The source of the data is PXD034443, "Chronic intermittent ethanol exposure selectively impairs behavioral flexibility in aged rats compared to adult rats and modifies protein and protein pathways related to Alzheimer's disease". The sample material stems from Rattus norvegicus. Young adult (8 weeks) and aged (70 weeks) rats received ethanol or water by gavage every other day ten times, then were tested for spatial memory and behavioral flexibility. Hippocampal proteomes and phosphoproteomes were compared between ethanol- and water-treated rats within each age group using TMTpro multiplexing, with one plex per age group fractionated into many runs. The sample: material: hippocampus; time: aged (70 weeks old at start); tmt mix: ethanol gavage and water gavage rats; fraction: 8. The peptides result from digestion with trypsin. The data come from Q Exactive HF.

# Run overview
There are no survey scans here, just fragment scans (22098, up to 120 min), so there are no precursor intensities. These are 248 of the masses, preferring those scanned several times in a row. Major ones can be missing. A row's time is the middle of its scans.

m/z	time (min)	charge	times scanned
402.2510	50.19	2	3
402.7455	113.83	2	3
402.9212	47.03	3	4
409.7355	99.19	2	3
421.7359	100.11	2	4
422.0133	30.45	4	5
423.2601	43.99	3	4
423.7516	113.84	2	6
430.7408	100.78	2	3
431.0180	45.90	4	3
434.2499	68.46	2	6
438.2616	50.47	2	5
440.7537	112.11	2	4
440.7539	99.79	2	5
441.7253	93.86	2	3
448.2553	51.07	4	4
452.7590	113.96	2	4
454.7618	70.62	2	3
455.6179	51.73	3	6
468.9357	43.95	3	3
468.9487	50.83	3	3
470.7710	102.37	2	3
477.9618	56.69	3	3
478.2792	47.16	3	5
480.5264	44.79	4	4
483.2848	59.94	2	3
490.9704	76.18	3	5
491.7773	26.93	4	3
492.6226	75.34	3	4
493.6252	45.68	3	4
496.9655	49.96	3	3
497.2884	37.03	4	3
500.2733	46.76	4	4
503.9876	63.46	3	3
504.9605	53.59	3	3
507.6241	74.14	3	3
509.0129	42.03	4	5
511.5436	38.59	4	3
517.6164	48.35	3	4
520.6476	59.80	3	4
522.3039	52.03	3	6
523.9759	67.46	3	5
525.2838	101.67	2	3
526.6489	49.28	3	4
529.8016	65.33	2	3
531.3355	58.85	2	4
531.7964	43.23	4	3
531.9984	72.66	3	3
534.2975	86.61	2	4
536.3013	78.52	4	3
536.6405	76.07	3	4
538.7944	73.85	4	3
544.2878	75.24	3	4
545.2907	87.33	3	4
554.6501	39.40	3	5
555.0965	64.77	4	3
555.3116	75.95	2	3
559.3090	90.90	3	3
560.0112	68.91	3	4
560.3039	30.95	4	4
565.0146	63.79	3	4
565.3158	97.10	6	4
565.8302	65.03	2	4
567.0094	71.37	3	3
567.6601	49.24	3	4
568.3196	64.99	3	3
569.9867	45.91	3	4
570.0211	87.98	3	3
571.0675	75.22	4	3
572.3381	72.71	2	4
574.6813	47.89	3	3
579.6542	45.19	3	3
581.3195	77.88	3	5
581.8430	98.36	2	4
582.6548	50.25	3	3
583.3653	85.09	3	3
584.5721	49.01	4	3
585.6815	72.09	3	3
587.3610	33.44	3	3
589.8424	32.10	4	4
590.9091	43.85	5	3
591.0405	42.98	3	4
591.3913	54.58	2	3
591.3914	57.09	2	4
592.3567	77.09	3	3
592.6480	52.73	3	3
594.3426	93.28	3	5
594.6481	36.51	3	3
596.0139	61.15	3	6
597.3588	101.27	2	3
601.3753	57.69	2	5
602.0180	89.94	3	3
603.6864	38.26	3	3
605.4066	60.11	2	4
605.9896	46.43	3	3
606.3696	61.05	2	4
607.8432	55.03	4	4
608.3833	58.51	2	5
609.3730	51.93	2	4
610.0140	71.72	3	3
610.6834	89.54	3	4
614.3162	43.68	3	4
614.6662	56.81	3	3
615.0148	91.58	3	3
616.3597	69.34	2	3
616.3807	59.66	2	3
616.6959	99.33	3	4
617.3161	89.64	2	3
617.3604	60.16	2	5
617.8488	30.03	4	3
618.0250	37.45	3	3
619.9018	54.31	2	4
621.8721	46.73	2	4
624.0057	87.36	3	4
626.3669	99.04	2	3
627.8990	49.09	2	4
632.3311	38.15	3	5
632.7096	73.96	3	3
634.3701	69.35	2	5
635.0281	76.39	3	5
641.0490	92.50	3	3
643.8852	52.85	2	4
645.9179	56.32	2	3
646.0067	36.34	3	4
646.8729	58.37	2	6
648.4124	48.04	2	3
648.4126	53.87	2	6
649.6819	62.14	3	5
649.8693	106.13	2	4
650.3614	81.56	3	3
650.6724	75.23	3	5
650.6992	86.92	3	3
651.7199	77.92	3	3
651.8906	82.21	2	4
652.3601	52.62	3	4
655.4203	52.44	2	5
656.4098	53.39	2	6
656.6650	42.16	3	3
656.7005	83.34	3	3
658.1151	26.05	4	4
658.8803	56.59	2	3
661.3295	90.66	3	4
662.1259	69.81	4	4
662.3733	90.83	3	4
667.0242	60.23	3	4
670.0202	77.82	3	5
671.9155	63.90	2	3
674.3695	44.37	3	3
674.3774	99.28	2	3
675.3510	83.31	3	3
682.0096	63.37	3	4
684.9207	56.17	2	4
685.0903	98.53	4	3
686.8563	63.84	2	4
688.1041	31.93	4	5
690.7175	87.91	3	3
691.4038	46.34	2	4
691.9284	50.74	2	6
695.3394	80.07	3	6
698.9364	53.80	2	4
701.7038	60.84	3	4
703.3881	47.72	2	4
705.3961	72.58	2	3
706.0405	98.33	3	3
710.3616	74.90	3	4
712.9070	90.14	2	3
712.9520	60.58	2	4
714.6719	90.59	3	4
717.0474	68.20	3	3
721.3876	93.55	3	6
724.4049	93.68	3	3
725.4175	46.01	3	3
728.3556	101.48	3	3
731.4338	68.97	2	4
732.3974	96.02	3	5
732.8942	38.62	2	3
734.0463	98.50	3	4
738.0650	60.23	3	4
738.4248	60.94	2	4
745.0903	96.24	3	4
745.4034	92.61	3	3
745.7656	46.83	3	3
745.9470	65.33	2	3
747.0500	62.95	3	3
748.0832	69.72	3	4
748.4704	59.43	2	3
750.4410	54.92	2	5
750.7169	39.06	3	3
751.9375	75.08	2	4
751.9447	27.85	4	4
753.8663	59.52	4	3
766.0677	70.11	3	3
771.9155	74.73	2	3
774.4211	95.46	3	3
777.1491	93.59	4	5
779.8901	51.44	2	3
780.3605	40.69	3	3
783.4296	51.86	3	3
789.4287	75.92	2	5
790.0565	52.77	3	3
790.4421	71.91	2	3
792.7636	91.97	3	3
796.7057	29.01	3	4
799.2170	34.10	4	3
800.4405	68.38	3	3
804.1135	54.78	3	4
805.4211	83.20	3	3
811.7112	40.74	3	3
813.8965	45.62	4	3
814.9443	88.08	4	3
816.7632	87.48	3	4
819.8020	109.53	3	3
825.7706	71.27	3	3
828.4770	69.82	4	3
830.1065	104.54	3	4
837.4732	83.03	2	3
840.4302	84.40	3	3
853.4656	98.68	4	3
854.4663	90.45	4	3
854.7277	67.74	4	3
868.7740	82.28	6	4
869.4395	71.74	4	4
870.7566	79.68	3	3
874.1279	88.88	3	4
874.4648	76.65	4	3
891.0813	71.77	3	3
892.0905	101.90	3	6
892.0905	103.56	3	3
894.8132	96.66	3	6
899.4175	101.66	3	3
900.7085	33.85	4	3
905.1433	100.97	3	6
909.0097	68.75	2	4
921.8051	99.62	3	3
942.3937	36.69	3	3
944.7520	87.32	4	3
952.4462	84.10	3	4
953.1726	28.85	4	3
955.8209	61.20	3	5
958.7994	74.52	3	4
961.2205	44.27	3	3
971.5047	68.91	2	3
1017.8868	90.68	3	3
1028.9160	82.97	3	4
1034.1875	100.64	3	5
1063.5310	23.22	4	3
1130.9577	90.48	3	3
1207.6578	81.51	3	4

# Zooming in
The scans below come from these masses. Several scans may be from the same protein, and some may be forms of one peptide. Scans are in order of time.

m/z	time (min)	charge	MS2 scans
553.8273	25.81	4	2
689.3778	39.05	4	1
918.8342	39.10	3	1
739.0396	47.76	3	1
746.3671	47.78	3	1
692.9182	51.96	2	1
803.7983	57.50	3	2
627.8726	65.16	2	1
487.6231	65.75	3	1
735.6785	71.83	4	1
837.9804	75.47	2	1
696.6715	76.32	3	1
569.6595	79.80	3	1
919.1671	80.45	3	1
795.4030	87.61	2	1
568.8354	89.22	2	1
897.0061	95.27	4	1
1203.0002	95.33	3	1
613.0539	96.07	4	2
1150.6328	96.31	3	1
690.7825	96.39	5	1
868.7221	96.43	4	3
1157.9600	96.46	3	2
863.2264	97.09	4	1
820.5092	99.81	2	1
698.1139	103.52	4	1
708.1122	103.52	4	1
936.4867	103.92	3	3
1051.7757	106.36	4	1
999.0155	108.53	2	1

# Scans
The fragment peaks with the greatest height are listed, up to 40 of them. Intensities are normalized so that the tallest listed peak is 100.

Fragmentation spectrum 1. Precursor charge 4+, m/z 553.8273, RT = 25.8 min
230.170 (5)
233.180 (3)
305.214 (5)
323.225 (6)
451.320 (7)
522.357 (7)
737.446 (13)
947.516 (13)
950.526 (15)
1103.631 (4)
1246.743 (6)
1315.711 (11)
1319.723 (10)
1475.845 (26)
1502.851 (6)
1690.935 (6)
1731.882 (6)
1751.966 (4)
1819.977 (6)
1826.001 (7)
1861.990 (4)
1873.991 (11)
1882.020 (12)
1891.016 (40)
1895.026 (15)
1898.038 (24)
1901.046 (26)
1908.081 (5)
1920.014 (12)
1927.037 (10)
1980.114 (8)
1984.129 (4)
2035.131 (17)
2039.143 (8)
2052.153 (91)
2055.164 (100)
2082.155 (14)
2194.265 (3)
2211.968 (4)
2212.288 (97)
Peak annotations: 451.320 y1 +K(+304.21); 522.357 y2 +A; 737.446 y4 +SQ; 1751.966 y11; 1475.845 b8; 1690.935 b10 +SQ; 1246.743 b6-NH3; 2212.288 precursor; 305.214 tag ion
Best candidate: (+304.21)-RPGESK(+304.21)PDSQAK(+304.21)
Match confidence: 90%

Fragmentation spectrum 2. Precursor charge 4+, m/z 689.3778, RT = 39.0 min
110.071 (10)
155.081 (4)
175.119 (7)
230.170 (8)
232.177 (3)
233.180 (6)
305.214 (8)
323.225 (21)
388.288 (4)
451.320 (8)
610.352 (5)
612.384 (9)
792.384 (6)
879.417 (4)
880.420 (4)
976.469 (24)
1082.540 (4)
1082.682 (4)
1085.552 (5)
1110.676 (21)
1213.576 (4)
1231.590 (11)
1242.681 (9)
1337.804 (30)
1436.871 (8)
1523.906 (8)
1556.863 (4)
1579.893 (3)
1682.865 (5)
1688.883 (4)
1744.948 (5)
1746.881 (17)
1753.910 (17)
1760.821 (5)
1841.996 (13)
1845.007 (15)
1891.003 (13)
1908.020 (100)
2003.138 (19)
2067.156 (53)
Peak annotations: 175.119 y1 +R; 792.384 y8; 879.417 y9 +S; 976.469 y10 +P; 1231.590 y13 +PGT; 1110.676 b5; 612.384 b6 2+ +L; 1337.804 b7 +N; 1436.871 b8 +V; 1523.906 b9 +S; 1213.576 y13-H2O; 1082.682 a5; 305.214 tag ion; 880.420 y9 iso1
Best candidate: (+304.21)-K(+304.21)STGQLNVSPGTPSGSTATAER
Match confidence: 90%

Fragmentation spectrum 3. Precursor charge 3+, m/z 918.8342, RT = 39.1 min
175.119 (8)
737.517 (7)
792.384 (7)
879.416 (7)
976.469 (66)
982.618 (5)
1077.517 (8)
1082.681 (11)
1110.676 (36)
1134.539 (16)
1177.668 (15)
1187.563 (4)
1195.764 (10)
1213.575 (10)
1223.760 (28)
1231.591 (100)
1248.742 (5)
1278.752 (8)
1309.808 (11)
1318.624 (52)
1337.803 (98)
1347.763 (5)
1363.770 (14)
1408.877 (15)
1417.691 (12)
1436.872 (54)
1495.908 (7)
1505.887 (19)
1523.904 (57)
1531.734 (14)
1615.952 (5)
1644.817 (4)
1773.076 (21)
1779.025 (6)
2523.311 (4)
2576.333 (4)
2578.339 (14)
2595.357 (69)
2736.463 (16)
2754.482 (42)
The same neutral mass as scan 2, at another charge and at about the same time. Shared peaks include scan 2's b7, b8, b9, y1, y8, y9, y10 and y13.
Peak annotations: 175.119 y1 +R; 792.384 y8; 879.416 y9 +S; 976.469 y10 +P; 1077.517 y11 +T; 1134.539 y12 +G; 1231.591 y13 +P; 1318.624 y14 +S; 1417.691 y15 +V; 1531.734 y16 +N; 1644.817 y17 +L; 737.517 b1 +(+304.21)-K(+304.21); 982.618 b4 +STG; 1110.676 b5 +Q; 1223.760 b6 +L; 1337.803 b7 +N; 1436.872 b8 +V; 1523.904 b9 +S; 1779.025 b12 +PGT; 1213.575 y13-H2O; 1505.887 b9-H2O; 1082.681 a5; 1195.764 a6; 1309.808 a7; 1408.877 a8; 1495.908 a9; 2754.482 precursor
Best candidate: (+304.21)-K(+304.21)STGQLNVSPGTPSGSTATAER
Match confidence: 99%

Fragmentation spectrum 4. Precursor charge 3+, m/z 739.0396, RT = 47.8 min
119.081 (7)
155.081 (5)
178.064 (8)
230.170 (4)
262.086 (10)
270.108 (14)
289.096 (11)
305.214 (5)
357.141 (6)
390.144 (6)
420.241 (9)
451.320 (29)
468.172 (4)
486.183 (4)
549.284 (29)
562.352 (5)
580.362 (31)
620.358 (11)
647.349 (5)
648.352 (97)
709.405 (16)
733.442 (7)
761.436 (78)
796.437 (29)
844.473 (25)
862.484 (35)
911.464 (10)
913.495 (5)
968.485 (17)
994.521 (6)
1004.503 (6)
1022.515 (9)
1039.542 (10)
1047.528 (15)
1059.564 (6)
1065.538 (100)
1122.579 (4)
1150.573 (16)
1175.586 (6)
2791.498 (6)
Peak annotations: 451.320 y1 +K(+304.21); 580.362 y2 +E; 709.405 y3 +E; 796.437 y4 +S; 911.464 y5 +D; 968.485 y6 +G; 1065.538 y7 +P; 420.241 b1 +(+304.21)-D; 549.284 b2 +E; 648.352 b3 +V; 761.436 b4 +I; 862.484 b5 +T; 1022.515 b6 +C(+57.02); 1150.573 b7 +Q; 562.352 y2-H2O; 1047.528 y7-H2O; 1175.586 y8-H2O; 844.473 b5-H2O; 1004.503 b6-H2O; 620.358 a3; 733.442 a4; 994.521 a6; 1122.579 a7; 155.081 int(PG); 262.086 int(TC(+57.02)); 270.108 int(PGD); 289.096 int(C(+57.02)Q); 357.141 int(PGDS); 390.144 int(TC(+57.02)Q); 486.183 int(PGDSE); 305.214 tag ion
Best candidate: (+304.21)-DEVITC(+57.02)QPGDSEEK(+304.21)
Match confidence: 99%

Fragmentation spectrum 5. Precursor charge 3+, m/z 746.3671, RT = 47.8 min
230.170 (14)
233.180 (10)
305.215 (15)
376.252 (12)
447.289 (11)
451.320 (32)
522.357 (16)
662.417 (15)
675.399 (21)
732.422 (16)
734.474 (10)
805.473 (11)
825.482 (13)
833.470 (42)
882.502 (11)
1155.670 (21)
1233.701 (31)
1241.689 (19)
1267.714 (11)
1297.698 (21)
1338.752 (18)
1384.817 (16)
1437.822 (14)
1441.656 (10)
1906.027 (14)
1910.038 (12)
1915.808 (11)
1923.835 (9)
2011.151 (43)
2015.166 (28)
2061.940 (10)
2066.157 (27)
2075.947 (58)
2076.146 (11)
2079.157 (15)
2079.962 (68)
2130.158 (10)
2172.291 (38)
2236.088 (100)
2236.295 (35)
Peak annotations: 451.320 y1 +K(+304.21); 1441.656 b10; 305.215 tag ion
Best candidate: (+304.21)-DEVITC(+57.02)QPGDSEEK(+304.21) with a sodium ion in place of a proton (+21.982 Da) (unlocalised)
Match confidence: 35%

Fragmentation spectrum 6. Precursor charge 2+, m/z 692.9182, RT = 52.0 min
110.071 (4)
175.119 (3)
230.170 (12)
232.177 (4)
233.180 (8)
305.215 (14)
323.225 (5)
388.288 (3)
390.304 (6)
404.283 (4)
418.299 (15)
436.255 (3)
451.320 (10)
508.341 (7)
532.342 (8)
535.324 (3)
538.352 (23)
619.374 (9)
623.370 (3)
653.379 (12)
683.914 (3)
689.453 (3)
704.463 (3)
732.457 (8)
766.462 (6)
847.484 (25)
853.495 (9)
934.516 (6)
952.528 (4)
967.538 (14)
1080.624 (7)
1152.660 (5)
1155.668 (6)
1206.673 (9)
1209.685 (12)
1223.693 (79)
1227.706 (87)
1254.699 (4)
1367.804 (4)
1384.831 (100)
Peak annotations: 451.320 y1 +K(+304.21); 538.352 y2 +S; 653.379 y3 +D; 766.462 y4 +L; 853.495 y5 +S; 967.538 y6 +N; 418.299 b1 +(+304.21)-L; 532.342 b2 +N; 619.374 b3 +S; 732.457 b4 +L; 847.484 b5 +D; 934.516 b6 +S; 390.304 a1; 704.463 a4; 683.914 precursor-H2O 2+; 1384.831 precursor; 305.215 tag ion
Best candidate: (+304.21)-LNSLDSK(+304.21)
Match confidence: 99%

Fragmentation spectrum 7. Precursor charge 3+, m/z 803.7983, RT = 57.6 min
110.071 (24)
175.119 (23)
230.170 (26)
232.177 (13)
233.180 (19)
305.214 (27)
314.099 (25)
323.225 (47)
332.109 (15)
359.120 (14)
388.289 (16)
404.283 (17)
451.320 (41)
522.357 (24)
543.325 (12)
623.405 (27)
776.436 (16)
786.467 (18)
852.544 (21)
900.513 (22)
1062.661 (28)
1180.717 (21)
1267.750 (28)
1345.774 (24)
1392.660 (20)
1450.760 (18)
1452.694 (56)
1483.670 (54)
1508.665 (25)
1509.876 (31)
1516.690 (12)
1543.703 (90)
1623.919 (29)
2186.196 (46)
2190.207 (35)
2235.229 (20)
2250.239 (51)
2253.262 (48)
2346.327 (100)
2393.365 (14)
Peak annotations: 451.320 y1 +K(+304.21); 522.357 y2 +A; 623.405 y3 +T; 786.467 y4 +Y; 900.513 y5 +N; 852.544 b2 +(+304.21)-K(+304.21)D; 1180.717 b5 +VTQ; 1267.750 b6 +S; 1509.876 b8 +LE; 1623.919 b9 +N; 305.214 tag ion
Best candidate: (+304.21)-K(+304.21)DVTQSLENYTAK(+304.21)
Match confidence: 99%

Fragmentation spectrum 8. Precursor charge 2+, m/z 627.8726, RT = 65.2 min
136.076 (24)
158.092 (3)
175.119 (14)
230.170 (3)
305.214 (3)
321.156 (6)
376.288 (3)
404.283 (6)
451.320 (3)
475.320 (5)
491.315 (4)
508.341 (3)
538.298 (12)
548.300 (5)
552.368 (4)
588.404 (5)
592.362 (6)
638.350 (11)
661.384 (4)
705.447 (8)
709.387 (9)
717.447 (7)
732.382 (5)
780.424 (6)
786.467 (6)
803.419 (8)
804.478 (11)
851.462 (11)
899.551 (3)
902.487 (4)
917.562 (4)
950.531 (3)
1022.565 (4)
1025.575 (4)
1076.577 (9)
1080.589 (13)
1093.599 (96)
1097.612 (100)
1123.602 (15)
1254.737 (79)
Peak annotations: 175.119 y1 +R; 538.298 y4 +SLY; 780.424 y6 +LE; 851.462 y7 +A; 404.283 b1 +(+304.21)-V; 475.320 b2 +A; 588.404 b3 +L; 717.447 b4 +E; 804.478 b5 +S; 917.562 b6 +L; 158.092 y1-NH3; 321.156 y2-NH3; 786.467 b5-H2O; 899.551 b6-H2O; 376.288 a1; 1254.737 precursor; 136.076 imm. Y; 305.214 tag ion
Best candidate: (+304.21)-VALESLYR
Match confidence: 99%

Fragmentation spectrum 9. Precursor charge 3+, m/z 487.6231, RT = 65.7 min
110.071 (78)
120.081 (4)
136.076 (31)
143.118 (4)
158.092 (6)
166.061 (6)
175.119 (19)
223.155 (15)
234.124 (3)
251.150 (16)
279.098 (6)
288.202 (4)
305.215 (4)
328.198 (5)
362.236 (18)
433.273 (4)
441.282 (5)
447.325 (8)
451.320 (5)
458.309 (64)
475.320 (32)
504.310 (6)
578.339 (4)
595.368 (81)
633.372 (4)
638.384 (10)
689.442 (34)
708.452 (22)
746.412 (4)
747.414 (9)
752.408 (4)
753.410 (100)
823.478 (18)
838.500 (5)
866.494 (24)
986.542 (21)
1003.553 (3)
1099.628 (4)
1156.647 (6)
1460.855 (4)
Peak annotations: 175.119 y1 +R; 288.202 y2 +L; 458.309 y4 +IG; 595.368 y5 +H; 708.452 y6 +I; 823.478 y7 +D; 986.542 y8 +Y; 1099.628 y9 +I; 362.236 b1 +(+304.21)-G; 475.320 b2 +I; 638.384 b3 +Y; 753.410 b4 +D; 866.494 b5 +I; 1003.553 b6 +H; 158.092 y1-NH3; 328.198 y3-NH3; 441.282 y4-NH3; 578.339 y5-NH3; 447.325 a2; 838.500 a5; 1460.855 precursor; 223.155 int(IH-CO); 251.150 int(IH); 279.098 int(YD); 110.071 imm. H; 136.076 imm. Y; 305.215 tag ion
Best candidate: (+304.21)-GIYDIHIGLR
Match confidence: 99%

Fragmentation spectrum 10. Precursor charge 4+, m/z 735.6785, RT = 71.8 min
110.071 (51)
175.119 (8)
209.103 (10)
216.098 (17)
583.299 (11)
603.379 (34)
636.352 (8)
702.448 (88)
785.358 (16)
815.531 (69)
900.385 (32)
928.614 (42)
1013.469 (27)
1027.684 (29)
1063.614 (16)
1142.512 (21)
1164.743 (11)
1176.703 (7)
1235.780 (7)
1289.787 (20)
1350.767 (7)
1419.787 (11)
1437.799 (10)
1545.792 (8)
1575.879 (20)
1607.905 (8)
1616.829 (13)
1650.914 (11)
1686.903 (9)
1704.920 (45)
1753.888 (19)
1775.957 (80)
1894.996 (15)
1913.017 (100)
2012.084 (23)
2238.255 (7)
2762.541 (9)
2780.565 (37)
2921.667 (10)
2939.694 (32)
Peak annotations: 175.119 y1 +R; 1063.614 y6; 1176.703 y7 +I; 1289.787 y8 +L; 1575.879 y11 +NGD; 1704.920 y12 +E; 1775.957 y13 +A; 1913.017 y14 +H; 2012.084 y15 +V; 2238.255 y17 +IL; 603.379 b4; 702.448 b5 +V; 815.531 b6 +I; 928.614 b7 +L; 1027.684 b8 +V; 1164.743 b9 +H; 1235.780 b10 +A; 1650.914 b14; 1686.903 y12-H2O; 1894.996 y14-H2O; 2939.694 precursor; 209.103 int(HA); 110.071 imm. H
Best candidate: (+304.21)-GLGAVILVHAENGDLIAQEQK(+304.21)R
Match confidence: 98%

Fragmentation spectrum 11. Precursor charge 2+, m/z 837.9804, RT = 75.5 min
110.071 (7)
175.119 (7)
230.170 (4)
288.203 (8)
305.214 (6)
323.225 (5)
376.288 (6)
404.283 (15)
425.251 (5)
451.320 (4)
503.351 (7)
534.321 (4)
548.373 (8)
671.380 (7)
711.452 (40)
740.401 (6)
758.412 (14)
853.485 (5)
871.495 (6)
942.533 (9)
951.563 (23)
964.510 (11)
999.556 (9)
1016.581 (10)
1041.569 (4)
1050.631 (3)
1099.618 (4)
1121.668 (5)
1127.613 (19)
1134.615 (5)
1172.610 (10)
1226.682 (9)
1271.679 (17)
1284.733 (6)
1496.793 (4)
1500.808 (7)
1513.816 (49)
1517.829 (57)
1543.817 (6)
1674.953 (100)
Peak annotations: 175.119 y1 +R; 288.203 y2 +I; 711.452 y7; 1041.569 y10 +NTD; 1172.610 y11 +M; 1271.679 y12 +V; 404.283 b1 +(+304.21)-V; 503.351 b2 +V; 964.510 b6; 1134.615 b8 +LG; 425.251 y4-NH3; 376.288 a1; 1674.953 precursor; 305.214 tag ion
Best candidate: (+304.21)-VVMNTDLGVGPIR
Match confidence: 99%

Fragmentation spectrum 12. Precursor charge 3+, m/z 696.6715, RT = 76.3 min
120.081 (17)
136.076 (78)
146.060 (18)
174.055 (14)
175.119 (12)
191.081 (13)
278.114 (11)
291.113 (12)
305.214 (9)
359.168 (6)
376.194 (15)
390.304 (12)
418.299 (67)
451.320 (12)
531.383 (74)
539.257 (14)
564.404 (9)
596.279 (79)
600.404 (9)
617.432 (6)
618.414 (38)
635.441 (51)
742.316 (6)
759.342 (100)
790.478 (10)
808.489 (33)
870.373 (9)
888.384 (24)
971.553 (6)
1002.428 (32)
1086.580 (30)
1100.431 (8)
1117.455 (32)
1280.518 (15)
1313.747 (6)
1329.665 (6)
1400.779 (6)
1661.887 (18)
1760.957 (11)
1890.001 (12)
Peak annotations: nothing assigned
Best candidate: no peptide assigned

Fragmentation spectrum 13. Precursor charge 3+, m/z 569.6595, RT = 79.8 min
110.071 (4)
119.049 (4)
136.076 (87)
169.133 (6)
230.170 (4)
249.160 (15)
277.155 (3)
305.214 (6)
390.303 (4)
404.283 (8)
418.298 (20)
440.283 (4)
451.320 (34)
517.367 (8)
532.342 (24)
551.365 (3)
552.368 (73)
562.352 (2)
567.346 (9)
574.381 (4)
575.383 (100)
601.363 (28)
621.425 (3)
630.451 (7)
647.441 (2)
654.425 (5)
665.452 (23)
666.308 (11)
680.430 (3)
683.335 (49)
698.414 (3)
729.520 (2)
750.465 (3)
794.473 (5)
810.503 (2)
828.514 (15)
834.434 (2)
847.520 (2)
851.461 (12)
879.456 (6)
Peak annotations: 451.320 y1 +K(+304.21); 552.368 y2 +T; 665.452 y3 +I; 828.514 y4 +Y; 418.298 b1 +(+304.21)-I; 532.342 b2 +N; 683.335 b3 +C(+47.98); 879.456 b5 +PV; 647.441 y3-H2O; 810.503 y4-H2O; 666.308 b3-NH3; 390.303 a1; 851.461 a5; 249.160 int(YI-CO); 277.155 int(YI); 136.076 imm. Y; 305.214 tag ion
Best candidate: (+304.21)-INC(+47.98)PVYITK(+304.21)
Match confidence: 90%

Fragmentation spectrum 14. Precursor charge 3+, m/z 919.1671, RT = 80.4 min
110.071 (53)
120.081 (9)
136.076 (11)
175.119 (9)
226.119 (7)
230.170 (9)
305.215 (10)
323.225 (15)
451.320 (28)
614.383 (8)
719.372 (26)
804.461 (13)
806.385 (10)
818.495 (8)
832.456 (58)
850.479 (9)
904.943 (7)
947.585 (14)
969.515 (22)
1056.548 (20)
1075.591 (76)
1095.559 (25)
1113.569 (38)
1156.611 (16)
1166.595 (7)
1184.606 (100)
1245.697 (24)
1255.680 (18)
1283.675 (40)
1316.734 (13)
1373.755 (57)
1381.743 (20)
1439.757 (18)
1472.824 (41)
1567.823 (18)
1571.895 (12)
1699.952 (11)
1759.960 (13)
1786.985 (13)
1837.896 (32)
Peak annotations: 175.119 y1 +R; 850.479 y7; 1075.591 y9 +PQ; 1245.697 y11 +GL; 1316.734 y12 +A; 1373.755 y13 +G; 1472.824 y14 +V; 1571.895 y15 +V; 1699.952 y17 +GA; 1786.985 y18 +S; 719.372 b4; 832.456 b5 +I; 969.515 b6 +H; 1056.548 b7 +S; 1113.569 b8 +G; 1184.606 b9 +A; 1283.675 b10 +V; 1439.757 b12 +VG; 1567.823 b14 +AG; 1095.559 b8-H2O; 1166.595 b9-H2O; 1759.960 b16-H2O; 804.461 a5; 1156.611 a9; 1255.680 a10; 226.119 int(PQ); 110.071 imm. H; 120.081 imm. F; 305.215 tag ion
Best candidate: (+304.21)-EGPMIHSGAVVGAGLPQFQSISLR
Match confidence: 99%

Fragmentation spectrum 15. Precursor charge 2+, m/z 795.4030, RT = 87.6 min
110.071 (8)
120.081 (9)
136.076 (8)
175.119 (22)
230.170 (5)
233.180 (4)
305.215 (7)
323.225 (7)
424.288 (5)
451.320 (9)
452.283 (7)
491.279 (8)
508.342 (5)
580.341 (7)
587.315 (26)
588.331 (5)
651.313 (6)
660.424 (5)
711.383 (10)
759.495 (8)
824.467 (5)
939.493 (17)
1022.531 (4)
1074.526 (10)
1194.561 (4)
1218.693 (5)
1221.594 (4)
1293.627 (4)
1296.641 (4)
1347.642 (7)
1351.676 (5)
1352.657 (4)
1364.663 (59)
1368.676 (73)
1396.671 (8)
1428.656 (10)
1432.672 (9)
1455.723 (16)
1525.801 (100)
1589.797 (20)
Peak annotations: 175.119 y1 +R; 651.313 y5; 452.283 b1 +(+304.21)-F; 580.341 b3 +GA; 711.383 b4 +M; 824.467 b5 +L; 939.493 b6 +D; 587.315 y5-CH4SO; 1074.526 y10-CH4SO; 1022.531 b7-CH4SO; 424.288 a1; 1589.797 precursor; 120.081 imm. F; 305.215 tag ion
Best candidate: (+304.21)-FGAMLDM(+15.99)LTDR
Match confidence: 99%

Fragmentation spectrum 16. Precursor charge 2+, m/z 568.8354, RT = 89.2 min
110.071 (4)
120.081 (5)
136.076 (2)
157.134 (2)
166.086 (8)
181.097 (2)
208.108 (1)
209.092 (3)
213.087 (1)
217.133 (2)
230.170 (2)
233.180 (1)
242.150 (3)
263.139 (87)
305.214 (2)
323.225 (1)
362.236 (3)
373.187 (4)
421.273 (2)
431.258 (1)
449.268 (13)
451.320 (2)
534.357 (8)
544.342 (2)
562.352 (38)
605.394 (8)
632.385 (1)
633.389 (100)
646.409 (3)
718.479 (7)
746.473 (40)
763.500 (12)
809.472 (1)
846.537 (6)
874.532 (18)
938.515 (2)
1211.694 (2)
Peak annotations: 166.086 y1 +F; 263.139 y2 +P; 362.236 b1 +(+304.21)-G; 449.268 b2 +S; 562.352 b3 +L; 633.389 b4 +A; 746.473 b5 +L; 874.532 b6 +Q; 373.187 y3-H2O; 431.258 b2-H2O; 544.342 b3-H2O; 421.273 a2; 534.357 a3; 605.394 a4; 718.479 a5; 846.537 a6; 242.150 int(LQ); 120.081 imm. F; 305.214 tag ion
Best candidate: (+304.21)-GSLALQPF
Match confidence: 99%

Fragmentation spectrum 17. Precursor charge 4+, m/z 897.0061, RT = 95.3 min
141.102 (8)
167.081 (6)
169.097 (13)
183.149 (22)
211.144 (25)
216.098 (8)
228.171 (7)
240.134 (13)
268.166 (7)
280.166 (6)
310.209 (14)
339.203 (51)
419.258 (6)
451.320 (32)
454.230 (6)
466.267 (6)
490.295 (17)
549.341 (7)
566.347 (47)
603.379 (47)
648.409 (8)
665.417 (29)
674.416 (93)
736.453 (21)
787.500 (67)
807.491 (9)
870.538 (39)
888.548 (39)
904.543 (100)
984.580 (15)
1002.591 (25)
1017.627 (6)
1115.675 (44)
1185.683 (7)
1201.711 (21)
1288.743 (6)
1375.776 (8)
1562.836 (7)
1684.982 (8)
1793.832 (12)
Peak annotations: 451.320 y1 +K(+304.21); 566.347 y2 +D; 665.417 y3 +V; 736.453 y4 +A; 807.491 y5 +A; 904.543 y6 +P; 1017.627 y7 +L; 1201.711 y9 +PS; 1288.743 y10 +S; 1375.776 y11 +S; 1684.982 y14 +PLV; 419.258 b1 +(+304.21)-N; 490.295 b2 +A; 603.379 b3 +I; 674.416 b4 +A; 787.500 b5 +I; 888.548 b6 +T; 1002.591 b7 +N; 1115.675 b8 +I; 1562.836 b13; 870.538 b6-H2O; 984.580 b7-H2O; 1185.683 b9-NH3; 141.102 int(AP-CO); 169.097 int(AP); 183.149 int(PL-CO); 211.144 int(PL); 216.098 int(TN); 240.134 int(PAA); 339.203 int(PLQ); 454.230 int(PAAVD); 466.267 int(PSLPA); 549.341 int(PLQPL); 648.409 int(PLQPLV)
Best candidate: (+304.21)-NAIAITNISSSDAPLQPLVSSPSLPAAVDK(+304.21)
Match confidence: 99%

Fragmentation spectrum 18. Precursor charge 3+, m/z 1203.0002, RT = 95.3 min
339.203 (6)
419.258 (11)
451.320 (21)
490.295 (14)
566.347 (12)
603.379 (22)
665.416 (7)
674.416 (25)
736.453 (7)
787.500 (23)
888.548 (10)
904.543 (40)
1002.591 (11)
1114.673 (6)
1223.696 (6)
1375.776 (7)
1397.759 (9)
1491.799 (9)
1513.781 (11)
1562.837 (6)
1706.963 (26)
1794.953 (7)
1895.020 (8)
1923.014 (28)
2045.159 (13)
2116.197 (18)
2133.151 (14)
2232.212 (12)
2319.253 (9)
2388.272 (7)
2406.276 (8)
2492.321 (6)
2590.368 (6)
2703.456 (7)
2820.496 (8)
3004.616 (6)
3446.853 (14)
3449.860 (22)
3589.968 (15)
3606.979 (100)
Peak annotations: nothing assigned
Best candidate: no peptide assigned

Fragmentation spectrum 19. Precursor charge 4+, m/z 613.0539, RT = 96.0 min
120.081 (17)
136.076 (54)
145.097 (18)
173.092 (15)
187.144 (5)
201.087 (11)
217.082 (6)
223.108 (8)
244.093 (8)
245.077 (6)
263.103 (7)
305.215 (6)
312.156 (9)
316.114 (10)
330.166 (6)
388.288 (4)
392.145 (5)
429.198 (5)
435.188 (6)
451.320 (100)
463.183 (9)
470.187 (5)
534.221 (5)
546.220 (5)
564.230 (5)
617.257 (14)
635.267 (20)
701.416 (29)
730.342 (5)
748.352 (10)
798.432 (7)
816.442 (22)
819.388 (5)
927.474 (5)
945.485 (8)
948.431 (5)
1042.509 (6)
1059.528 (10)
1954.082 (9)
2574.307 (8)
Peak annotations: 451.320 y1 +K(+304.21); 701.416 y3 +SY; 816.442 y4 +D; 945.485 y5 +E; 1059.528 y6 +N; 173.092 b2 +TA; 435.188 b4 +FD; 564.230 b5 +E; 635.267 b6 +A; 748.352 b7 +I; 819.388 b8 +A; 948.431 b9 +E; 798.432 y4-H2O; 927.474 y5-H2O; 1042.509 y6-NH3; 546.220 b5-H2O; 617.257 b6-H2O; 730.342 b7-H2O; 145.097 a2; 201.087 int(EA); 217.082 int(DT); 244.093 int(NE); 245.077 int(DE); 263.103 int(FD); 312.156 int(LDT-H2O); 316.114 int(DEA); 330.166 int(LDT); 392.145 int(FDE); 429.198 int(DEAI); 463.183 int(AFDE); 120.081 imm. F; 136.076 imm. Y; 305.215 tag ion
Best candidate: TAFDEAIAELDTLNEDSYK(+304.21)
Match confidence: 99%

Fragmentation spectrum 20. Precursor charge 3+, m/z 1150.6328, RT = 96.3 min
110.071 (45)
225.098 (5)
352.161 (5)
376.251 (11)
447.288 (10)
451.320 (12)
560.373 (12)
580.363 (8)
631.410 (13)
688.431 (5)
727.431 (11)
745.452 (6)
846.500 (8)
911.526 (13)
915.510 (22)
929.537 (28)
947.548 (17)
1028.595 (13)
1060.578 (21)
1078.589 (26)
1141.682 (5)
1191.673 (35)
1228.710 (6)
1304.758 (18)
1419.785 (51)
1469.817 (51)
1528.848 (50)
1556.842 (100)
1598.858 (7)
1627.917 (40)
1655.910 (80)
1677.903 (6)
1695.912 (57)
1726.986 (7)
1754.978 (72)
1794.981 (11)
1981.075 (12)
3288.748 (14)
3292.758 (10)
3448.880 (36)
Peak annotations: 451.320 y1 +K(+304.21); 580.363 y2 +E; 727.431 y3 +F; 915.510 y5 +TS; 1028.595 y6 +L; 1141.682 y7 +L; 1228.710 y8 +S; 1469.817 y11 +PGS; 1598.858 y12 +E; 1695.912 y13 +P; 1794.981 y14 +V; 376.251 b1 +(+304.21)-A; 447.288 b2 +A; 560.373 b3 +L; 631.410 b4 +A; 688.431 b5 +G; 745.452 b6 +G; 846.500 b7 +T; 947.548 b8 +T; 1078.589 b9 +M; 1191.673 b10 +I; 1304.758 b11 +I; 1419.785 b12 +D; 1556.842 b13 +H; 1655.910 b14 +V; 1754.978 b15 +V; 1981.075 b17 +PE; 1677.903 y13-H2O; 929.537 b8-H2O; 1060.578 b9-H2O; 1528.848 a13; 1627.917 a14; 1726.986 a15; 352.161 int(DHV); 110.071 imm. H
Best candidate: (+304.21)-AALAGGTTMIIDHVVPEPGSSLLTSFEK(+304.21)
Match confidence: 99%

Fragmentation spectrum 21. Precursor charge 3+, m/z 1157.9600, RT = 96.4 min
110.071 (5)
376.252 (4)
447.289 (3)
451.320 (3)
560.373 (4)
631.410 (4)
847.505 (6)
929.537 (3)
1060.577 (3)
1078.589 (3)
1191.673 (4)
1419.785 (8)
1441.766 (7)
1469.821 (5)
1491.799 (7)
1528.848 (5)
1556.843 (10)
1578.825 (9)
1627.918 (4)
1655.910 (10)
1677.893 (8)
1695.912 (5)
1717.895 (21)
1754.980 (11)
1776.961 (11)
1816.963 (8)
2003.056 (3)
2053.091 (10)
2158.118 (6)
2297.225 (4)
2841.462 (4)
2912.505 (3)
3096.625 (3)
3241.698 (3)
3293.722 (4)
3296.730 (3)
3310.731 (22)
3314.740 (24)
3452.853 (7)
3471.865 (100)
Peak annotations: 451.320 y1 +K(+304.21); 1469.821 y11; 1717.895 y13 +PE(+21.98); 1816.963 y14 +V; 2053.091 y16 +HV; 2841.462 y24; 2912.505 y25 +A; 3096.625 y27 +AL; 376.252 b1 +(+304.21)-A; 447.289 b2 +A; 560.373 b3 +L; 631.410 b4 +A; 1078.589 b9; 1191.673 b10 +I; 1419.785 b12 +ID; 1556.843 b13 +H; 1655.910 b14 +V; 1754.980 b15 +V; 2003.056 b17 +PE(+21.98); 929.537 b8-H2O; 1060.577 b9-H2O; 1528.848 a13; 1627.918 a14; 3471.865 precursor; 110.071 imm. H
Best candidate: (+304.21)-AALAGGTTMIIDHVVPEPGSSLLTSFEK(+304.21), carrying a sodium ion in place of a proton (+21.982 Da) at an undetermined site
Match confidence: 40%

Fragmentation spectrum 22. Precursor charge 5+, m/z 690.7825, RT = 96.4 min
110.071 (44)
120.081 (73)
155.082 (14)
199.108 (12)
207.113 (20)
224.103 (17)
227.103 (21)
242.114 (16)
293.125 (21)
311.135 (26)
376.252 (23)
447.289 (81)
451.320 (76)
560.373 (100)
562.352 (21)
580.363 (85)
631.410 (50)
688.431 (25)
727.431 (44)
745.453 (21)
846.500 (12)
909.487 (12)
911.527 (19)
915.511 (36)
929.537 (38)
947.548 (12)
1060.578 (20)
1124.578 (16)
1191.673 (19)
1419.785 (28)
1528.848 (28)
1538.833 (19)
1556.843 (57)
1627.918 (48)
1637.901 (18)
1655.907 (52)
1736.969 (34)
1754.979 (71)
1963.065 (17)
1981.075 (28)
Same neutral mass as scan 20, in a different charge state and at about the same time. The peaks in common include scan 20's b13, b14, b15, b17, y1, y2, y3 and y5.
Peak annotations: 451.320 y1 +K(+304.21); 580.363 y2 +E; 727.431 y3 +F; 915.511 y5 +TS; 376.252 b1 +(+304.21)-A; 447.289 b2 +A; 560.373 b3 +L; 631.410 b4 +A; 688.431 b5 +G; 745.453 b6 +G; 846.500 b7 +T; 947.548 b8 +T; 1191.673 b10 +MI; 1419.785 b12 +ID; 1556.843 b13 +H; 1655.907 b14 +V; 1754.979 b15 +V; 1981.075 b17 +PE; 562.352 y2-H2O; 929.537 b8-H2O; 1060.578 b9-H2O; 1538.833 b13-H2O; 1637.901 b14-H2O; 1736.969 b15-H2O; 1963.065 b17-H2O; 1528.848 a13; 1627.918 a14; 155.082 int(PG); 199.108 int(PE-CO); 224.103 int(PGS-H2O); 227.103 int(PE); 242.114 int(PGS); 110.071 imm. H; 120.081 imm. F
Best candidate: (+304.21)-AALAGGTTMIIDHVVPEPGSSLLTSFEK(+304.21)
Match confidence: 99%

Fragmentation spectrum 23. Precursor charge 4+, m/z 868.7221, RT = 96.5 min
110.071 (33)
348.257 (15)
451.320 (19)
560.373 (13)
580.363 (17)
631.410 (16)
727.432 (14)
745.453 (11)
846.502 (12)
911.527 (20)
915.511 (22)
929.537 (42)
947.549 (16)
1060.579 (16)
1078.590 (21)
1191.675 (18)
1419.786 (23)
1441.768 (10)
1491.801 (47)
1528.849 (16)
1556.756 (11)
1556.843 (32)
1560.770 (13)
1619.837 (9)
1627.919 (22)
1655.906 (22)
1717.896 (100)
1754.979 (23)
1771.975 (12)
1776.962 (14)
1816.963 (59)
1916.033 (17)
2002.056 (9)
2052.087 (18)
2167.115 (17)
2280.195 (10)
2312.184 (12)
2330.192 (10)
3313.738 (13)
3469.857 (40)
Relative to scan 20, the neutral mass is about 21.98 Da heavier. Shared peaks include that scan's b12, b13, b14, b15, y1, y2, y3 and y5. Shifted by that mass: scan 20's y13 to 1717.896, y14 to 1816.963.
Peak annotations: 451.320 y1 +K(+304.21); 580.363 y2 +E; 727.432 y3 +F; 915.511 y5 +TS; 1717.896 y13; 1816.963 y14 +V; 1916.033 y15 +V; 560.373 b3 +(+304.21)-AAL; 631.410 b4 +A; 745.453 b6 +GG; 846.502 b7 +T; 947.549 b8 +T; 1078.590 b9 +M; 1191.675 b10 +I; 1419.786 b12 +ID; 1556.843 b13 +H; 1655.906 b14 +V; 1754.979 b15 +V; 929.537 b8-H2O; 1060.579 b9-H2O; 348.257 a1; 1528.849 a13; 1627.919 a14; 110.071 imm. H
Best candidate: (+304.21)-AALAGGTTMIIDHVVPEPGSSLLTSFEK(+304.21) + a sodium ion in place of a proton (+21.982 Da) (site open)
Match confidence: 90%

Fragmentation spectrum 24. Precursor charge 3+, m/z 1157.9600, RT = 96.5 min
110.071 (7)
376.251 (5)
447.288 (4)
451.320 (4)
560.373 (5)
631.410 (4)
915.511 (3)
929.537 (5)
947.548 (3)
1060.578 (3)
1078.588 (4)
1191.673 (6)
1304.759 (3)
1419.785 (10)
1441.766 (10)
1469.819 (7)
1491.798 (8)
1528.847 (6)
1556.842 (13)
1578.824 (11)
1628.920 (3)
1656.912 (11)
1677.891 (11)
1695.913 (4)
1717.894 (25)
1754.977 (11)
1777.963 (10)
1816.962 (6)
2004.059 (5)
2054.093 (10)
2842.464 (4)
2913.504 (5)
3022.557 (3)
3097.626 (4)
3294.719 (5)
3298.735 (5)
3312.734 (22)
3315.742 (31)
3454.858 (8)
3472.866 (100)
Same neutral mass as scan 23, in a different charge state and at about the same time. A modification may sit on another residue here, which would move the fragments between the two sites. Shared peaks include scan 23's b3, b4, b8, b9, b10, y1 and y5.
Peak annotations: 451.320 y1 +K(+304.21); 915.511 y5; 1469.819 y11; 1695.913 y13 +PE; 376.251 b1 +(+304.21)-A; 447.288 b2 +A; 560.373 b3 +L; 631.410 b4 +A; 947.548 b8; 1078.588 b9 +M; 1191.673 b10 +I; 1304.759 b11 +I; 1441.766 b12 +D(+21.98); 1578.824 b13 +H; 1677.891 b14 +V; 1777.963 y14-NH3; 929.537 b8-H2O; 1060.578 b9-H2O; 110.071 imm. H
Best candidate: (+304.21)-AALAGGTTMIIDHVVPEPGSSLLTSFEK(+304.21) plus a sodium ion in place of a proton (+21.982 Da), site not determined
Match confidence: 90%

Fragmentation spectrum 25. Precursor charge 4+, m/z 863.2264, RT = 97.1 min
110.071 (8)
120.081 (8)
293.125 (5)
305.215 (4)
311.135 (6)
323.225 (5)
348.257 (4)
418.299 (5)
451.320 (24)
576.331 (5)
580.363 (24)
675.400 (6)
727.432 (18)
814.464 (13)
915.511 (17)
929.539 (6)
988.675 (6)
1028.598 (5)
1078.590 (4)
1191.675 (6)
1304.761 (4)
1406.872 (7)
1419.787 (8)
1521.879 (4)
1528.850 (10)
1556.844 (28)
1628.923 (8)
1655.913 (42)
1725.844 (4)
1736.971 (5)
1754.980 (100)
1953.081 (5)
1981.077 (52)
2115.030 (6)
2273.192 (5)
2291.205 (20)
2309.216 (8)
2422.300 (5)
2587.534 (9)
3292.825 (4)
Same neutral mass as scan 20, at another charge. Shared peaks include scan 20's b14, b15, b17, y1, y2, y3, y5 and y6.
Peak annotations: 451.320 y1 +K(+304.21); 580.363 y2 +E; 727.432 y3 +F; 814.464 y4 +S; 915.511 y5 +T; 1028.598 y6 +L; 1078.590 b9; 1191.675 b10 +I; 1304.761 b11 +I; 1419.787 b12 +D; 1556.844 b13 +H; 1655.913 b14 +V; 1754.980 b15 +V; 1981.077 b17 +PE; 2309.216 b21; 2422.300 b22 +L; 929.539 b8-H2O; 1736.971 b15-H2O; 2291.205 b21-H2O; 348.257 a1; 1528.850 a13; 1953.081 a17; 110.071 imm. H; 120.081 imm. F; 305.215 tag ion
Best candidate: (+304.21)-AALAGGTTMIIDHVVPEPGSSLLTSFEK(+304.21)
Match confidence: 99%

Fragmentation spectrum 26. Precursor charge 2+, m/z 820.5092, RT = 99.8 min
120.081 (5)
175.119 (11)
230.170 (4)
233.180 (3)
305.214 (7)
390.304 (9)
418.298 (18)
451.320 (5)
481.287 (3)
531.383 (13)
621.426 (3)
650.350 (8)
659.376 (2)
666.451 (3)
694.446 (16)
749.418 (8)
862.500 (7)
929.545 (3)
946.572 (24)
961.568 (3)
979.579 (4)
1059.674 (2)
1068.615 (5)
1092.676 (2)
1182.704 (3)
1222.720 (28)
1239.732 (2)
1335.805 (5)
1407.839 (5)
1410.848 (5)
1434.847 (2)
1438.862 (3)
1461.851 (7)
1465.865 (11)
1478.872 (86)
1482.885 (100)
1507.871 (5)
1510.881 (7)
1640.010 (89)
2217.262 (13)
Peak annotations: 175.119 y1 +R; 946.572 y8; 1222.720 y10 +LY; 418.298 b1 +(+304.21)-I; 531.383 b2 +L; 694.446 b3 +Y; 979.579 b6 +PST; 1239.732 b8 +LF; 929.545 y8-NH3; 961.568 b6-H2O; 390.304 a1; 666.451 a3; 1640.010 precursor; 659.376 int(PSTLFL); 120.081 imm. F; 305.214 tag ion
Best candidate: (+304.21)-ILYPSTLFLLR
Match confidence: 99%

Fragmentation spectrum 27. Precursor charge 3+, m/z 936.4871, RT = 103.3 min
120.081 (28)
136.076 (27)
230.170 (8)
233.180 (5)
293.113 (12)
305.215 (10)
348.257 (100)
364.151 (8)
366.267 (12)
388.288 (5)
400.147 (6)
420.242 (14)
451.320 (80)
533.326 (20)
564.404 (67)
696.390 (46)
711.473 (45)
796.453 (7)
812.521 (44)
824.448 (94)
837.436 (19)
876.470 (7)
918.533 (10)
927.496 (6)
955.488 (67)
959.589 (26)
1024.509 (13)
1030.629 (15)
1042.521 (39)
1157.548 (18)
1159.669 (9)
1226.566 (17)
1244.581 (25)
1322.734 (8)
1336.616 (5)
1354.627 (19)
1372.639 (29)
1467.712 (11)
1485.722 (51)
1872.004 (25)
Peak annotations: 451.320 y1 +K(+304.21); 564.404 y2 +L; 711.473 y3 +F; 812.521 y4 +T; 959.589 y5 +F; 1030.629 y6 +A; 1159.669 y7 +E; 1322.734 y8 +Y; 420.242 b1 +(+304.21)-D; 533.326 b2 +L; 696.390 b3 +Y; 824.448 b4 +Q; 955.488 b5 +M; 1042.521 b6 +S; 1157.548 b7 +D; 1244.581 b8 +S; 1372.639 b9 +Q; 1485.722 b10 +L; 1024.509 b6-H2O; 1226.566 b8-H2O; 1354.627 b9-H2O; 1467.712 b10-H2O; 796.453 a4; 927.496 a5; 293.113 int(YE); 364.151 int(YEA); 120.081 imm. F; 136.076 imm. Y; 305.215 tag ion
Best candidate: (+304.21)-DLYQMSDSQLYEAFTFLK(+304.21)
Match confidence: 99%

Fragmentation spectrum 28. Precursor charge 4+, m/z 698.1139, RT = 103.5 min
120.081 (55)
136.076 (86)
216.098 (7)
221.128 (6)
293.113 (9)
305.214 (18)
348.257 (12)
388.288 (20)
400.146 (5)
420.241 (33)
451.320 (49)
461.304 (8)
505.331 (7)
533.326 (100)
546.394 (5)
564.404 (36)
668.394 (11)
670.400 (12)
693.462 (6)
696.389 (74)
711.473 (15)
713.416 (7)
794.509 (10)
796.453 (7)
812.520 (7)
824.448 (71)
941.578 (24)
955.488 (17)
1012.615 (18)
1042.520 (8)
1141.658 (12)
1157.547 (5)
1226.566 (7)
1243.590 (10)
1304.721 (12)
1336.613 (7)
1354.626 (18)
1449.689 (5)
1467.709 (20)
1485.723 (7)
Against scan 27, this peptide measures about 18.01 Da lighter. Recurring here: that scan's b4, b5, b6, b7, b10, y1, y2 and y3. Moved by the same mass: scan 27's y4 to 794.509, y5 to 941.578, y6 to 1012.615, y7 to 1141.658, y8 to 1304.721.
Peak annotations: 451.320 y1 +K(+304.21); 564.404 y2 +L; 711.473 y3 +F; 794.509 y4 +T(-18.01); 941.578 y5 +F; 1012.615 y6 +A; 1141.658 y7 +E; 1304.721 y8 +Y; 420.241 b1 +(+304.21)-D; 533.326 b2 +L; 696.389 b3 +Y; 824.448 b4 +Q; 955.488 b5 +M; 1042.520 b6 +S; 1157.547 b7 +D; 1485.723 b10 +SQL; 546.394 y2-H2O; 693.462 y3-H2O; 1226.566 b8-H2O; 1354.626 b9-H2O; 1467.709 b10-H2O; 505.331 a2; 668.394 a3; 796.453 a4; 216.098 int(SQ); 293.113 int(YE); 120.081 imm. F; 136.076 imm. Y; 305.214 tag ion
Best candidate: (+304.21)-DLYQMSDSQLYEAFT(-18.01)FLK(+304.21)
Match confidence: 80%

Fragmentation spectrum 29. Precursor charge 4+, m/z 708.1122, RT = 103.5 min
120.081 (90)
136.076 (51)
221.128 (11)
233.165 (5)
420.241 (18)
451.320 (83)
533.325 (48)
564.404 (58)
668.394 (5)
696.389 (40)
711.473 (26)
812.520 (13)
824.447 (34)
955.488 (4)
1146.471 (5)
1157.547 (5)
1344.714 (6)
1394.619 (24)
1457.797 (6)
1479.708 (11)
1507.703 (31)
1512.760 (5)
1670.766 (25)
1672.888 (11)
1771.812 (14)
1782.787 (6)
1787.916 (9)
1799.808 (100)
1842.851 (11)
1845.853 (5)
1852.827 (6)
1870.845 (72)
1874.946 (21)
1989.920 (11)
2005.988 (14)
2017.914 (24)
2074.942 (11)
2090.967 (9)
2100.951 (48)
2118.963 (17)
Against scan 27, this peptide measures about 21.98 Da heavier. Shared peaks include scan 27's b3, b4, b5, b7, y1, y2, y3 and y4. Shifted by that mass: that scan's y8 to 1344.714.
Peak annotations: 451.320 y1 +K(+304.21); 564.404 y2 +L; 711.473 y3 +F; 812.520 y4 +T; 1344.714 y8; 1457.797 y9 +L; 1672.888 y11 +SQ; 1787.916 y12 +D; 1874.946 y13 +S; 2005.988 y14 +M; 420.241 b1 +(+304.21)-D; 533.325 b2 +L; 696.389 b3 +Y; 824.447 b4 +Q; 955.488 b5 +M; 1157.547 b7 +SD; 1799.808 b12; 1870.845 b13 +A; 2017.914 b14 +F; 2118.963 b15 +T; 1782.787 b12-NH3; 1852.827 b13-H2O; 2100.951 b15-H2O; 668.394 a3; 1771.812 a12; 1842.851 a13; 1989.920 a14; 2090.967 a15; 120.081 imm. F; 136.076 imm. Y
Best candidate: (+304.21)-DLYQMSDSQLYEAFTFLK(+304.21), carrying a sodium ion in place of a proton (+21.982 Da) at an undetermined site
Match confidence: 90%

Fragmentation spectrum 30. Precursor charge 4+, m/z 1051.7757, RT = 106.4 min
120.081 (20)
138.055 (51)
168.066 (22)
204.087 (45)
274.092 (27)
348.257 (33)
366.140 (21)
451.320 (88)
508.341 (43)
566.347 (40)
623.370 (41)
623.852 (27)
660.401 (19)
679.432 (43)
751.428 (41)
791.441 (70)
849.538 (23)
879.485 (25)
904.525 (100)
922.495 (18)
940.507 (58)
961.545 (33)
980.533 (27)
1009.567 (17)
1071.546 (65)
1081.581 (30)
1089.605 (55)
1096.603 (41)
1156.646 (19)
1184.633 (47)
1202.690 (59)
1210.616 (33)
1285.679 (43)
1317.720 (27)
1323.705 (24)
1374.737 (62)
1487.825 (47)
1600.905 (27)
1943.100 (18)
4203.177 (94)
Peak annotations: 451.320 y1 +K(+304.21); 566.347 y2 +D; 679.432 y3 +L; 849.538 y5 +GL; 1009.567 y6 +C(+57.02); 1096.603 y7 +S; 940.507 b6; 1071.546 b7 +M; 1184.633 b8 +L; 1285.679 b9 +T; 922.495 b6-H2O; 120.081 imm. F
Best candidate: (+304.21)-FVSSSQMLTSC(+57.02)SEC(+57.02)PTLFVDAETLLSC(+57.02)GLLDK(+304.21)
Match confidence: 90%

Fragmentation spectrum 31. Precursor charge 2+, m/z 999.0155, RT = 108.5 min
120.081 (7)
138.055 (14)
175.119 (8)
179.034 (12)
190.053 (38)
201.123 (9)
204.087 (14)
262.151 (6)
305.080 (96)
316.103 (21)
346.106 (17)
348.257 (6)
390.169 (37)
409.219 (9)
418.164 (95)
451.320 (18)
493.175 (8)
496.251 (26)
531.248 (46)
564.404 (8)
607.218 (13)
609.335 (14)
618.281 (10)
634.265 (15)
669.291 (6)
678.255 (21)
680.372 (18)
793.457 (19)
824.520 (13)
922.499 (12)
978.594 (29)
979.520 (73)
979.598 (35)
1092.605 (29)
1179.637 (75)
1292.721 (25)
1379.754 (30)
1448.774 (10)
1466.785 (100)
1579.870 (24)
Peak annotations: 175.119 y1 +R; 262.151 y2 +S; 409.219 y3 +F; 496.251 y4 +S; 609.335 y5 +L; 680.372 y6 +A; 793.457 y7 +L; 922.499 y8 +E; 979.520 y9 +G; 1092.605 y10 +L; 1179.637 y11 +S; 1292.721 y12 +L; 1379.754 y13 +S; 1466.785 y14 +S; 1579.870 y15 +I; 190.053 b1 +(+42.01)-M(+15.99); 305.080 b2 +D; 418.164 b3 +L; 531.248 b4 +I; 618.281 b5 +S; 1448.774 y14-H2O; 390.169 a3; 201.123 int(IS); 120.081 imm. F
Best candidate: (+42.01)-M(+15.99)DLISSLSLGELALSFSR
Match confidence: 99%

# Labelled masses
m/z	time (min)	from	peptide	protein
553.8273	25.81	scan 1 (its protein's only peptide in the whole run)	(+304.21)-RPGESK(+304.21)PDSQAK(+304.21)	Tceal5 (rests on one peptide)
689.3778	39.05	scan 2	(+304.21)-K(+304.21)STGQLNVSPGTPSGSTATAER	Fry
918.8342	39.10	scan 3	(+304.21)-K(+304.21)STGQLNVSPGTPSGSTATAER	Fry
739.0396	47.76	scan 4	(+304.21)-DEVITC(+57.02)QPGDSEEK(+304.21)	Fry
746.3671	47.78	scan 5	(+304.21)-DEVITC(+57.02)QPGDSEEK(+304.21) with a sodium ion in place of a proton (+21.982 Da); the site is not settled (only a guess)	Fry, if the peptide is right
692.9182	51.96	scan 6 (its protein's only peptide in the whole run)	(+304.21)-LNSLDSK(+304.21)	Lrrtm2 (rests on one peptide)
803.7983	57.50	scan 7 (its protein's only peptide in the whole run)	(+304.21)-K(+304.21)DVTQSLENYTAK(+304.21)	Trappc9 (rests on one peptide)
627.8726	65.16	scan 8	(+304.21)-VALESLYR	Fry
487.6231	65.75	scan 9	(+304.21)-GIYDIHIGLR	Clcn6
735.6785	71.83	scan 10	(+304.21)-GLGAVILVHAENGDLIAQEQK(+304.21)R	Crmp1
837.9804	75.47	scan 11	(+304.21)-VVMNTDLGVGPIR	Trappc1
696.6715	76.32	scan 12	no label	-
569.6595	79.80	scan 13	(+304.21)-INC(+47.98)PVYITK(+304.21)	Crmp1
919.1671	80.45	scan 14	(+304.21)-EGPMIHSGAVVGAGLPQFQSISLR	Clcn6
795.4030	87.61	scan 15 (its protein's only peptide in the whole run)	(+304.21)-FGAMLDM(+15.99)LTDR	Cdipt (rests on one peptide)
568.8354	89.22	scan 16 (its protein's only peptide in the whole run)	(+304.21)-GSLALQPF	Lgi3 (rests on one peptide)
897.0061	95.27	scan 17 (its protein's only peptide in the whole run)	(+304.21)-NAIAITNISSSDAPLQPLVSSPSLPAAVDK(+304.21)	Smap1 (rests on one peptide)
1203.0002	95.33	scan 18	no label	-
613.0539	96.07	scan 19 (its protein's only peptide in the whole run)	TAFDEAIAELDTLNEDSYK(+304.21)	Ywhaq (rests on one peptide)
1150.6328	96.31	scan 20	(+304.21)-AALAGGTTMIIDHVVPEPGSSLLTSFEK(+304.21)	Crmp1
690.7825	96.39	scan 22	(+304.21)-AALAGGTTMIIDHVVPEPGSSLLTSFEK(+304.21)	Crmp1
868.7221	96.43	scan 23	(+304.21)-AALAGGTTMIIDHVVPEPGSSLLTSFEK(+304.21) plus a sodium ion in place of a proton (+21.982 Da), site not determined	Crmp1
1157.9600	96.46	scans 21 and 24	(+304.21)-AALAGGTTMIIDHVVPEPGSSLLTSFEK(+304.21) and a sodium ion in place of a proton (+21.982 Da), position not fixed by the fragments	Crmp1
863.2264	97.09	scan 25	(+304.21)-AALAGGTTMIIDHVVPEPGSSLLTSFEK(+304.21)	Crmp1
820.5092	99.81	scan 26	(+304.21)-ILYPSTLFLLR	Ppp3cb
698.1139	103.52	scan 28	(+304.21)-DLYQMSDSQLYEAFT(-18.01)FLK(+304.21) (uncertain)	Crmp1, if the peptide is right
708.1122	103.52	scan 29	(+304.21)-DLYQMSDSQLYEAFTFLK(+304.21) and a sodium ion in place of a proton (+21.982 Da), position not fixed by the fragments	Crmp1
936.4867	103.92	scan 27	(+304.21)-DLYQMSDSQLYEAFTFLK(+304.21)	Crmp1
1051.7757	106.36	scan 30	(+304.21)-FVSSSQMLTSC(+57.02)SEC(+57.02)PTLFVDAETLLSC(+57.02)GLLDK(+304.21)	Fry
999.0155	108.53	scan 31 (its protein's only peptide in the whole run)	(+42.01)-M(+15.99)DLISSLSLGELALSFSR	Tmem38a (rests on one peptide)

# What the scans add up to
- Scans 2, 3, 4, 8 and 30: 4 peptides of FRY microtubule binding protein (Fry, A0A096MKB4). These scans cover residues 447-454, 1998-2019, 2783-2814 and 2853-2866 of its 3056 residues. Scan 5 may belong here too.
- Scans 9 and 14: 2 peptides of Chloride channel protein (Clcn6, A6IU39). These scans cover residues 200-223 and 575-584 of its 870 residues.
- Scans 10, 13, 20, 22, 23, 24, 25, 27 and 29: 4 peptides of Dihydropyrimidinase-related protein 1 (Crmp1, Q62950). These scans cover residues 95-122, 172-211 and 246-254 of its 572 residues. Scans 21 and 28 may belong here too.